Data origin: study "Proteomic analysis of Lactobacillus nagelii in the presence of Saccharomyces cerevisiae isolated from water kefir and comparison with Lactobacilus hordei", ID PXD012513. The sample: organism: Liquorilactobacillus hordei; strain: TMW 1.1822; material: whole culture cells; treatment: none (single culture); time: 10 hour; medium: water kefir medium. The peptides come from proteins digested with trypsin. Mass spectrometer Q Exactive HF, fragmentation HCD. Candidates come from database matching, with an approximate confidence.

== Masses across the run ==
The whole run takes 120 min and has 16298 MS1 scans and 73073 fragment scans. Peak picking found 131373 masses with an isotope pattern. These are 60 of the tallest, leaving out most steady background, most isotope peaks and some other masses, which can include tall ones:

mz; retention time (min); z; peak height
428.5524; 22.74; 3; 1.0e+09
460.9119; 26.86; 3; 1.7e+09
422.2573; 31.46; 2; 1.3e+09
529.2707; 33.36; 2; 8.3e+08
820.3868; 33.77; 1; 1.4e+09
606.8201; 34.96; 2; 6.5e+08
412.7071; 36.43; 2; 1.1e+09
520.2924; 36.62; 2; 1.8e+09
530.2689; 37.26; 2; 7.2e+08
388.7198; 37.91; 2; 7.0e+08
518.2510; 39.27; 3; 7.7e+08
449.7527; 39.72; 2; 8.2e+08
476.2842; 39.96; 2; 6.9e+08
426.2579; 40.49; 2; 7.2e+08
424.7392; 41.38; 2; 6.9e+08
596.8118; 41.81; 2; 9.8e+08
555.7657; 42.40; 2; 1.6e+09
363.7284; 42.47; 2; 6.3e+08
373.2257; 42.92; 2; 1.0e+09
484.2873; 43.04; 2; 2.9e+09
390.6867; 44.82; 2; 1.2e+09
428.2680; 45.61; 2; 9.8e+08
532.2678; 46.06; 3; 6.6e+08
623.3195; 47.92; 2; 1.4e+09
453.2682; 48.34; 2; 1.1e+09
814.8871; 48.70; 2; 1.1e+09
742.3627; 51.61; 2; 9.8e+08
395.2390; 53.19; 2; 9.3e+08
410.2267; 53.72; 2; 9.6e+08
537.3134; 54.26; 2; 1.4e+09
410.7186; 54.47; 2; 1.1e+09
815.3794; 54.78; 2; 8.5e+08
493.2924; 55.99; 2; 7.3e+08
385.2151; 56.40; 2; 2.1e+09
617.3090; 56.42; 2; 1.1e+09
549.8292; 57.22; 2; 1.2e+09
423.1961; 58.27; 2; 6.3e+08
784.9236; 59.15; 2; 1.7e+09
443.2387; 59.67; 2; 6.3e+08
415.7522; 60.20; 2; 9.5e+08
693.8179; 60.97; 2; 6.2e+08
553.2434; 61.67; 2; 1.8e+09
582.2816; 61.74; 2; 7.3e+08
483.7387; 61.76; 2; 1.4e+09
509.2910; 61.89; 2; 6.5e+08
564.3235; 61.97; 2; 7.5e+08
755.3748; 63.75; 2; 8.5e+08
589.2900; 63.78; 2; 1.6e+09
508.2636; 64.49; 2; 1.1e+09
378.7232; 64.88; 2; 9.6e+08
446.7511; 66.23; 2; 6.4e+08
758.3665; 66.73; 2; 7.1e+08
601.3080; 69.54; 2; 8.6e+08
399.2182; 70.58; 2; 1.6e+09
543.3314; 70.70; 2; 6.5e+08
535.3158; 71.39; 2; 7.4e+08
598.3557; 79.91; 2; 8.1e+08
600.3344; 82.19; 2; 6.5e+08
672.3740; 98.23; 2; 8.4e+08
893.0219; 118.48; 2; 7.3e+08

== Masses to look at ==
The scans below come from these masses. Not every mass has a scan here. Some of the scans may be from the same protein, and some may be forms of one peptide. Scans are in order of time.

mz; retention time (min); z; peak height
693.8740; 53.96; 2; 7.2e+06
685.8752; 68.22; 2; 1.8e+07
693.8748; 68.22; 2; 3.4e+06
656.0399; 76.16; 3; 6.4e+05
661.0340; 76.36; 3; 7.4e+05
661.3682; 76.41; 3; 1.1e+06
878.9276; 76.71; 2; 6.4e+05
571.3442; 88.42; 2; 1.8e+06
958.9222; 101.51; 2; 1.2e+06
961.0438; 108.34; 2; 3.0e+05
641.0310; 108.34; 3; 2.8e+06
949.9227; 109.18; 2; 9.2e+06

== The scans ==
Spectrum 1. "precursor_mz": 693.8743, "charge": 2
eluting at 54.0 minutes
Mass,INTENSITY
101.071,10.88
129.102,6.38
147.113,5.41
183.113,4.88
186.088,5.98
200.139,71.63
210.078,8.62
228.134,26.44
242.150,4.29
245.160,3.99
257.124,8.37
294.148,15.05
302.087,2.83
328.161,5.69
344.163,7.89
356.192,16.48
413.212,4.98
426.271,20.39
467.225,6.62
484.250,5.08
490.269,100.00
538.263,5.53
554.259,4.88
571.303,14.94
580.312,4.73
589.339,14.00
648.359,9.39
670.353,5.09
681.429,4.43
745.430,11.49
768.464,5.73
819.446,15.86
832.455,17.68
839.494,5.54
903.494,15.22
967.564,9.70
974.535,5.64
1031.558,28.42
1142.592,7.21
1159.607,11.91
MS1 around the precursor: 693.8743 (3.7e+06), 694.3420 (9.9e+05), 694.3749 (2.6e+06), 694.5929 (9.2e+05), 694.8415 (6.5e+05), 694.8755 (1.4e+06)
Fragment annotation:
ion	m/z
y4	490.27
a2	200.14
y11	1031.56
b2	228.13
y4-64	426.27
y8	832.46
b3	356.19
y9	903.49
y2	294.15
y12-18^2	571.30
y5	589.34
y12	1159.61
y7	745.43
Q immonium	101.07
internal QGA	257.12
internal PVM(+15.99)	344.16
y12-17	1142.59
b5-17	467.23
y1-18	129.10
internal QG	186.09
y8-64	768.46
internal QGAA	328.16
y10	974.54
y9-64	839.49
b6-17	538.26
y1	147.11
b5	484.25
b4	413.21
y12^2	580.31
y7-64	681.43
internal IQ	242.15
ID: NIQGAASGVVPVM(+15.99)K
Conf.: 99%
Protein: Ribonucleoside-diphosphate reductase (BSQ49_02845, A0A3Q8CZF3, Liquorilactobacillus hordei)

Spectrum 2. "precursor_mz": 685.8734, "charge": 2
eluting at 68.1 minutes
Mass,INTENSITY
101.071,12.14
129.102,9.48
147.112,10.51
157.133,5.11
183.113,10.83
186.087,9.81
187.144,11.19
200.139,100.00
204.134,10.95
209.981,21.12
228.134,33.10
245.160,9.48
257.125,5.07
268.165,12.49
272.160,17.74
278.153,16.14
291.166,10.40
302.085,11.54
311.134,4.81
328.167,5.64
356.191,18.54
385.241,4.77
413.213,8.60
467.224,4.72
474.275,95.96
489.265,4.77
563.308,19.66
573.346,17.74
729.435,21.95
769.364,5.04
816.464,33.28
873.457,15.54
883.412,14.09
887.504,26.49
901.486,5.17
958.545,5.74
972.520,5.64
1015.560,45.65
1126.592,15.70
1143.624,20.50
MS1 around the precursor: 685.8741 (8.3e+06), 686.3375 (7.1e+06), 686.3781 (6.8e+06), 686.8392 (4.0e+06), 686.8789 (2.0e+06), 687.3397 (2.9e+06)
Compared with scan 1, the neutral mass is about 16.00 Da lighter. The peaks in common include scan 1's b2, b3, b4 and y1. Shifted by that mass: scan 1's y2 to 278.15, y4 to 474.28, y5 to 573.35, y7 to 729.44, y8 to 816.46.
Fragment annotation:
ion	m/z
a2	200.14
y4	474.28
y11	1015.56
y8	816.46
b2	228.13
y9	887.50
y7	729.44
y12	1143.62
y12-18^2	563.31
b3	356.19
y5	573.35
y2	278.15
y12-17	1126.59
Q immonium	101.07
y1	147.11
internal QG	186.09
y1-18	129.10
b4	413.21
y10	958.55
internal PVM	328.17
internal QGA	257.13
b5-17	467.22
ID: NIQGAASGVVPVMK
Conf.: 99%
Protein: Ribonucleoside-diphosphate reductase (BSQ49_02845, A0A3Q8CZF3, Liquorilactobacillus hordei)

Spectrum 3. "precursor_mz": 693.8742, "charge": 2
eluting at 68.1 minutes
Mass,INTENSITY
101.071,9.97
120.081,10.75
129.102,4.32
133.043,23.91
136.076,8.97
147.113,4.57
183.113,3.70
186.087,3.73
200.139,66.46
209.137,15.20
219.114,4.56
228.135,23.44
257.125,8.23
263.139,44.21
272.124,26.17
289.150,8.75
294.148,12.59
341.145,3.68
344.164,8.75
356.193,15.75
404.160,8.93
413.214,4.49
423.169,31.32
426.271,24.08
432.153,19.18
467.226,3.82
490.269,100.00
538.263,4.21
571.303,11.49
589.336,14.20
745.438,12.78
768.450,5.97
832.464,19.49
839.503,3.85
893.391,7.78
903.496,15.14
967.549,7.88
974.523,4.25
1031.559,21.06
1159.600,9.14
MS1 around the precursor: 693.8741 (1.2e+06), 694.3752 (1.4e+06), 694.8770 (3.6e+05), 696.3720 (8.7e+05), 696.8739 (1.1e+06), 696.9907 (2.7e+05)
Same precursor as scan 1, but 14 min later. Shared peaks include that scan's y4, y5, y7, y8, y9, y10, y11 and y12.
Fragment annotation:
ion	m/z
y4	490.27
a2	200.14
y4-64	426.27
b2	228.14
y11	1031.56
y8	832.46
b3	356.19
y9	903.50
y5	589.34
y7	745.44
y2	294.15
y12-18^2	571.30
Q immonium	101.07
y12	1159.60
internal PVM(+15.99)	344.16
internal QGA	257.13
y1	147.11
b4	413.21
y1-18	129.10
y10	974.52
b6-17	538.26
y9-64	839.50
b5-17	467.23
internal QG	186.09
ID: NIQGAASGVVPVM(+15.99)K
Conf.: 99%
Protein: Ribonucleoside-diphosphate reductase (BSQ49_02845, A0A3Q8CZF3, Liquorilactobacillus hordei)

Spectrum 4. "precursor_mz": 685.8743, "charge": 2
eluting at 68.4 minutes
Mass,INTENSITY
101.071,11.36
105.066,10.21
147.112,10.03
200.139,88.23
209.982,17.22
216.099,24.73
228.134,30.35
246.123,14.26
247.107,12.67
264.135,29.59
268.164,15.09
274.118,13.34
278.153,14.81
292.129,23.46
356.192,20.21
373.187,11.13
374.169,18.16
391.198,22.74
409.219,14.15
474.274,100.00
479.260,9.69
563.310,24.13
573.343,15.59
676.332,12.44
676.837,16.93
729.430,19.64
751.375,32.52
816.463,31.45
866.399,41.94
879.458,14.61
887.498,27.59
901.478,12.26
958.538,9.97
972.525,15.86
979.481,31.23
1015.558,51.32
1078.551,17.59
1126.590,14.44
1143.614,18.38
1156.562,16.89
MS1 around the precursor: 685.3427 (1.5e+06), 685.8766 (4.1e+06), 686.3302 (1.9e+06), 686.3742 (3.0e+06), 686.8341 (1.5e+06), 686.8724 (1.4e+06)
The same precursor as scan 2 and at about the same time. Shared peaks include that scan's y4, y5, y7, y8, y9, y10, y11 and y12.
Fragment annotation:
ion	m/z
y4	474.27
a2	200.14
y11	1015.56
y8	816.46
b2	228.13
y9	887.50
internal ASG	216.10
y12-18^2	563.31
b3	356.19
y7	729.43
y12	1143.61
y5	573.34
y2	278.15
b10-18	879.46
y12-17	1126.59
Q immonium	101.07
y1	147.11
y10	958.54
ID: NIQGAASGVVPVMK
Conf.: 99%
Protein: Ribonucleoside-diphosphate reductase (BSQ49_02845, A0A3Q8CZF3, Liquorilactobacillus hordei)
Likely co-fragmented peptide: QYVIDGGIDYAR (2+), giving b2 292.13, b3 391.20, y3 409.22, b6 676.33, y7 751.38, y8 866.40, y9 979.48, y10 1078.55

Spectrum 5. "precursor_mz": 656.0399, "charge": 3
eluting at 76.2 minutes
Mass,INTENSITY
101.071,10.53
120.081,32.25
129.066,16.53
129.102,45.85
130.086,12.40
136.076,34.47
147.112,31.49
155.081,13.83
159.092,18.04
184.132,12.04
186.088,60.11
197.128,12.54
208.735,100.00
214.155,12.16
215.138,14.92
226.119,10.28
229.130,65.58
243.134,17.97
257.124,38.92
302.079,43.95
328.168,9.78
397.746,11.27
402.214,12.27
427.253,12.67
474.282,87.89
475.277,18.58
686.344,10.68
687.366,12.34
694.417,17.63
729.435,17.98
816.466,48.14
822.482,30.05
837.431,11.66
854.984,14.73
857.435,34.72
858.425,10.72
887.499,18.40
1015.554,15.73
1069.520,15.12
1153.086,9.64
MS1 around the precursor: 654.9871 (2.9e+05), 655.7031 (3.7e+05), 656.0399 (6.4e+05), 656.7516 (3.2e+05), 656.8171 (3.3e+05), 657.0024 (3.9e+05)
Fragment annotation:
ion	m/z
y4	474.28
y4-17^2	229.13
b3	186.09
y8	816.47
y1-18	129.10
b4	257.12
y1	147.11
b9	822.48
y9	887.50
y7	729.44
b2	129.07
y11	1015.55
y17^2	854.98
internal VP	197.13
y1-17	130.09
a2	101.07
internal GAP	226.12
internal PVM	328.17
ID: GAGAPIKNIQGAASGVVPVMK picked at isotope +1
Conf.: 99%
Protein: Ribonucleoside-diphosphate reductase (BSQ49_02845, A0A3Q8CZF3, Liquorilactobacillus hordei)

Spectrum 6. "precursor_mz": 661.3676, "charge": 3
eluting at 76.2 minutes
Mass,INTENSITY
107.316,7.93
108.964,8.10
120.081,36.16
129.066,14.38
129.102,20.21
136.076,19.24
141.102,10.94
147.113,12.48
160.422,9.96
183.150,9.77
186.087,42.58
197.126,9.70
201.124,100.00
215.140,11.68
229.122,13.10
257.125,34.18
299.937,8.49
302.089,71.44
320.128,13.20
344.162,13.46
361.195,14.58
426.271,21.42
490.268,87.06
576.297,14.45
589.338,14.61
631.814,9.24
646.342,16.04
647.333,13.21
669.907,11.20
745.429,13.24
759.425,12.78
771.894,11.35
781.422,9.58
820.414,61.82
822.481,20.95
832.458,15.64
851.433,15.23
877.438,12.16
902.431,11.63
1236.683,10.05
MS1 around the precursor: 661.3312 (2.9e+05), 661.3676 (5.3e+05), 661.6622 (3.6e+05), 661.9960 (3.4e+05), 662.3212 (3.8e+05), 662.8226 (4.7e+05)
Fragment annotation:
ion	m/z
y4	490.27
b3	186.09
b4	257.13
y4-64	426.27
b9	822.48
y1-18	129.10
y8	832.46
y5	589.34
b2	129.07
internal PVM(+15.99)	344.16
y7	745.43
y1	147.11
b14	1236.68
ID: GAGAPIKNIQGAASGVVPVM(+15.99)K picked at isotope +1
Conf.: 90%
Protein: Ribonucleoside-diphosphate reductase (BSQ49_02845, A0A3Q8CZF3, Liquorilactobacillus hordei)

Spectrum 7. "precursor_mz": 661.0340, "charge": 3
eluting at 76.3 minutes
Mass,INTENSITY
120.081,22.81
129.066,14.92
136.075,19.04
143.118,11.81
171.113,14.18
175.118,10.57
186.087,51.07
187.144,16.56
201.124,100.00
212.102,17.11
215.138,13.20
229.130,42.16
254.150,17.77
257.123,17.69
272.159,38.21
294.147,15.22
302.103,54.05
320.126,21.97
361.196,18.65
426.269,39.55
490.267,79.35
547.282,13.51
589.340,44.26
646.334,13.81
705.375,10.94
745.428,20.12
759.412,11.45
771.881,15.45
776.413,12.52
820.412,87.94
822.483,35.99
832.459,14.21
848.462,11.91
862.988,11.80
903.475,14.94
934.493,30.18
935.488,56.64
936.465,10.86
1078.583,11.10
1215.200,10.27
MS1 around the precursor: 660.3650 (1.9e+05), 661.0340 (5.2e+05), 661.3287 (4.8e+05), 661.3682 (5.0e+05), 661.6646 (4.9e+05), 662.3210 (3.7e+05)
Relative to scan 1, this peptide measures about 594.35 Da heavier. Shared peaks include that scan's y2, y4, y5, y7 and y8. Moved by the same mass: scan 1's b2 to 822.48 (b9 here), b5 to 1078.58 (b12 here).
Fragment annotation:
ion	m/z
y4	490.27
b3	186.09
y5	589.34
a4	229.13
y4-64	426.27
b9	822.48
y7	745.43
b4	257.12
y2	294.15
b2	129.07
y8	832.46
y17^2	862.99
b12	1078.58
ID: GAGAPIKNIQGAASGVVPVM(+15.99)K
Conf.: 99%
Protein: Ribonucleoside-diphosphate reductase (BSQ49_02845, A0A3Q8CZF3, Liquorilactobacillus hordei)

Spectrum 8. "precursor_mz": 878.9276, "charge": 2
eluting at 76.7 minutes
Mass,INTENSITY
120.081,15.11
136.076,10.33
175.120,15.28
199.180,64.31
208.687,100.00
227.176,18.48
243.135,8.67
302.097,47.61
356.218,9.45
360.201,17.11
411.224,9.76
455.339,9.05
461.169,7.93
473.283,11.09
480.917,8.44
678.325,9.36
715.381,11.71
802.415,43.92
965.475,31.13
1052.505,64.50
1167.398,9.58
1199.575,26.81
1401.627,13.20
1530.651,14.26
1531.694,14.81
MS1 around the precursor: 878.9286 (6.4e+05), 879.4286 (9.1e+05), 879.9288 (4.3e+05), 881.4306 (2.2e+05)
Fragment annotation:
ion	m/z
y9	1052.51
a2	199.18
y7	802.42
y8	965.48
y10	1199.58
b2	227.18
y3	360.20
y1	175.12
F immonium	120.08
y12	1401.63
y6	715.38
y4	473.28
Y immonium	136.08
b3	356.22
internal LE	243.14
ID: LLEDSFSYSNQLGQR
Conf.: 99%
Protein: Ribonucleoside-diphosphate reductase (BSQ49_02845, A0A3Q8CZF3, Liquorilactobacillus hordei)

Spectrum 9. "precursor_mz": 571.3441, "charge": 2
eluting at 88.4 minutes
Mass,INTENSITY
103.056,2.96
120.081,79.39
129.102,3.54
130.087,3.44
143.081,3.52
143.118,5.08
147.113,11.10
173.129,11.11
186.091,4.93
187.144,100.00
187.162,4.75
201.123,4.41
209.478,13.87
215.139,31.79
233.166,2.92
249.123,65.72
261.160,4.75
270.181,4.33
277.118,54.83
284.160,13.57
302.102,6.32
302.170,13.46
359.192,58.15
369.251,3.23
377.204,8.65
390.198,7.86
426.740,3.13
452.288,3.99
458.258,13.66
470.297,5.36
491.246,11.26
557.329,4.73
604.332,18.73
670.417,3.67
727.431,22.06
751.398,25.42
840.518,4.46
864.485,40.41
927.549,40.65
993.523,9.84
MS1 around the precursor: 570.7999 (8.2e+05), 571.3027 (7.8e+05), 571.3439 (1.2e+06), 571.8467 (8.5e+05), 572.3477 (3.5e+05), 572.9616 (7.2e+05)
Fragment annotation:
ion	m/z
a2	187.14
y3	359.19
y9	927.55
b2	215.14
y7	727.43
y4	458.26
b3-18	284.16
b3	302.17
internal LS-28	173.13
y1	147.11
y5	557.33
y8	840.52
internal LS	201.12
internal GLV	270.18
y6	670.42
y1-18	129.10
y1-17	130.09
internal GLVV	369.25
ID: TLSLGLVVPDK
Conf.: 98%
Protein: Ribonucleoside-diphosphate reductase (BSQ49_02845, A0A3Q8CZF3, Liquorilactobacillus hordei)
Likely co-fragmented peptide: FELFLNTEK (2+), giving b2 277.12, y3 377.20, y4 491.25, y5 604.33, y6 751.40, y7 864.49, y8 993.52

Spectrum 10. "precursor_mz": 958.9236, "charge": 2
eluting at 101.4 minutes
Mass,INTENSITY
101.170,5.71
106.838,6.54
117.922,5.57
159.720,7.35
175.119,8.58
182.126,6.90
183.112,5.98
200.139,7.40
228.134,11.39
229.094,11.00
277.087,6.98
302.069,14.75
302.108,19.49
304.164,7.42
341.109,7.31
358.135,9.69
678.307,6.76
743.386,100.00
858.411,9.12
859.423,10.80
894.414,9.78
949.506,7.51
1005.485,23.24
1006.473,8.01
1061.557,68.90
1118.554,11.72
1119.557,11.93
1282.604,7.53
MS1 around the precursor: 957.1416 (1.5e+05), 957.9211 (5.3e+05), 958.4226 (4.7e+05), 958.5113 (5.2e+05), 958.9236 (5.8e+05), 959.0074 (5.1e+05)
Fragment annotation:
ion	m/z
y6	743.39
y8	1005.49
y9+i	1119.56
y9	1118.55
b2	229.09
b3	358.14
y7	858.41
y1	175.12
y2	304.16
b3-17	341.11
internal EM(+15.99)	277.09
ID: NNEEM(+15.99)YLFDPWGVER picked at isotope +2
Conf.: 99%
Protein: Ribonucleoside-diphosphate reductase (BSQ49_02845, A0A3Q8CZF3, Liquorilactobacillus hordei)

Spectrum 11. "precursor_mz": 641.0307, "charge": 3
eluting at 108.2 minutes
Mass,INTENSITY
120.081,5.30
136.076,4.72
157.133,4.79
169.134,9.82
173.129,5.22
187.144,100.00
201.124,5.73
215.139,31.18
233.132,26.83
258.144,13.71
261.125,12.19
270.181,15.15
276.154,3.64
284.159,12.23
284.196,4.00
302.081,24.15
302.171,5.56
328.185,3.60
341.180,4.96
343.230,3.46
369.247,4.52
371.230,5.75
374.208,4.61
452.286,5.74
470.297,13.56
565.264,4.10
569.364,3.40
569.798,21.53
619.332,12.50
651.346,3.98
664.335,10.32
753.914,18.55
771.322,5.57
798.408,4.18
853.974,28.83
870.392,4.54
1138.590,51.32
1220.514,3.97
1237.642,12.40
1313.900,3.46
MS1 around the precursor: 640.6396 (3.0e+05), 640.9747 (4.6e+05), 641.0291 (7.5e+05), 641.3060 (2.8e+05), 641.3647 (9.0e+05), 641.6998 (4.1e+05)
Compared with scan 9, this peptide measures about 779.40 Da heavier. Recurring here: that scan's b2 and b3. Shifted by that mass: scan 9's y3 to 1138.59 (y9 here), y4 to 1237.64 (y10 here).
Fragment annotation:
ion	m/z
a2	187.14
y9	1138.59
b2	215.14
y15^2	853.97
y9^2	569.80
y13^2	753.91
internal GLV	270.18
internal SLG	258.14
y10^2	619.33
y10	1237.64
b3-18	284.16
internal LSLG	371.23
internal LS	201.12
b3	302.17
F immonium	120.08
internal LS-28	173.13
internal PDK	341.18
Y immonium	136.08
internal GLVV	369.25
y6	798.41
internal LGL	284.20
y5	651.35
ID: TLSLGLVVPDKFYELAR
Conf.: 90%
Protein: Ribonucleoside-diphosphate reductase (BSQ49_02845, A0A3Q8CZF3, Liquorilactobacillus hordei)

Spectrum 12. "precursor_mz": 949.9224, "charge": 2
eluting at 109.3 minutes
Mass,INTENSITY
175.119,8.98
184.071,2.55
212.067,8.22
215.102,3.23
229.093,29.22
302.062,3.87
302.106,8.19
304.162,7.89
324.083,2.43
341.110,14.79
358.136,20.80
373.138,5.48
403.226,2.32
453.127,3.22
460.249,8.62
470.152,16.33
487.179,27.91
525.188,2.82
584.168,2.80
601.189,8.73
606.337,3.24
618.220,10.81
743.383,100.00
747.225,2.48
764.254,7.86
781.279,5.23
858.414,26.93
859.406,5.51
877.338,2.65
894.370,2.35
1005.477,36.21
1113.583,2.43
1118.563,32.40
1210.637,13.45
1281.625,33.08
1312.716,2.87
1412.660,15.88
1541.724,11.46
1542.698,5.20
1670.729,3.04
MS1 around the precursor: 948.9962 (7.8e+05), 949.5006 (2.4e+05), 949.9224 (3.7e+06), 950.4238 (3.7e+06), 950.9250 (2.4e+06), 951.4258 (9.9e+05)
Fragment annotation:
ion	m/z
y6	743.38
y8	1005.48
y10	1281.63
y9	1118.56
b2	229.09
b4	487.18
y7	858.41
b3	358.14
b4-17	470.15
y11	1412.66
b3-17	341.11
y12	1541.72
b5	618.22
y1	175.12
b5-17	601.19
y4	460.25
b2-17	212.07
y2	304.16
b6-17	764.25
internal NEE	373.14
b6	781.28
y13	1670.73
b7-17	877.34
b7	894.37
y3	403.23
ID: NNEEMYLFDPWGVER
Conf.: 99%
Protein: Ribonucleoside-diphosphate reductase (BSQ49_02845, A0A3Q8CZF3, Liquorilactobacillus hordei)

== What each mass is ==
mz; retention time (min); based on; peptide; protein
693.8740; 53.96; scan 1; NIQGAASGVVPVM(+15.99)K; Ribonucleoside-diphosphate reductase (A0A3Q8CZF3)
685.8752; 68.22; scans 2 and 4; NIQGAASGVVPVMK; Ribonucleoside-diphosphate reductase (A0A3Q8CZF3)
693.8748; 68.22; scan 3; NIQGAASGVVPVM(+15.99)K; Ribonucleoside-diphosphate reductase (A0A3Q8CZF3)
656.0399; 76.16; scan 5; GAGAPIKNIQGAASGVVPVMK picked at isotope +1; Ribonucleoside-diphosphate reductase (A0A3Q8CZF3)
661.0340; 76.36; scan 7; GAGAPIKNIQGAASGVVPVM(+15.99)K; Ribonucleoside-diphosphate reductase (A0A3Q8CZF3)
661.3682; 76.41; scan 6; GAGAPIKNIQGAASGVVPVM(+15.99)K picked at isotope +1; Ribonucleoside-diphosphate reductase (A0A3Q8CZF3)
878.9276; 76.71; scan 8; LLEDSFSYSNQLGQR; Ribonucleoside-diphosphate reductase (A0A3Q8CZF3)
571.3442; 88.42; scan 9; TLSLGLVVPDK; Ribonucleoside-diphosphate reductase (A0A3Q8CZF3)
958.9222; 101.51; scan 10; NNEEM(+15.99)YLFDPWGVER picked at isotope +2; Ribonucleoside-diphosphate reductase (A0A3Q8CZF3)
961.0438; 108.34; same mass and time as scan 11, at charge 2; TLSLGLVVPDKFYELAR; Ribonucleoside-diphosphate reductase (A0A3Q8CZF3)
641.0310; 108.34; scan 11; TLSLGLVVPDKFYELAR; Ribonucleoside-diphosphate reductase (A0A3Q8CZF3)
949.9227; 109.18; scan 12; NNEEMYLFDPWGVER; Ribonucleoside-diphosphate reductase (A0A3Q8CZF3)

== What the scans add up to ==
- Scans 1, 2, 3, 4, 5, 6, 7, 8, 9, 10, 11 and 12: 6 peptides of Ribonucleoside-diphosphate reductase (BSQ49_02845, A0A3Q8CZF3, Liquorilactobacillus hordei). These scans cover residues 212-247 and 281-312 of its 723 residues.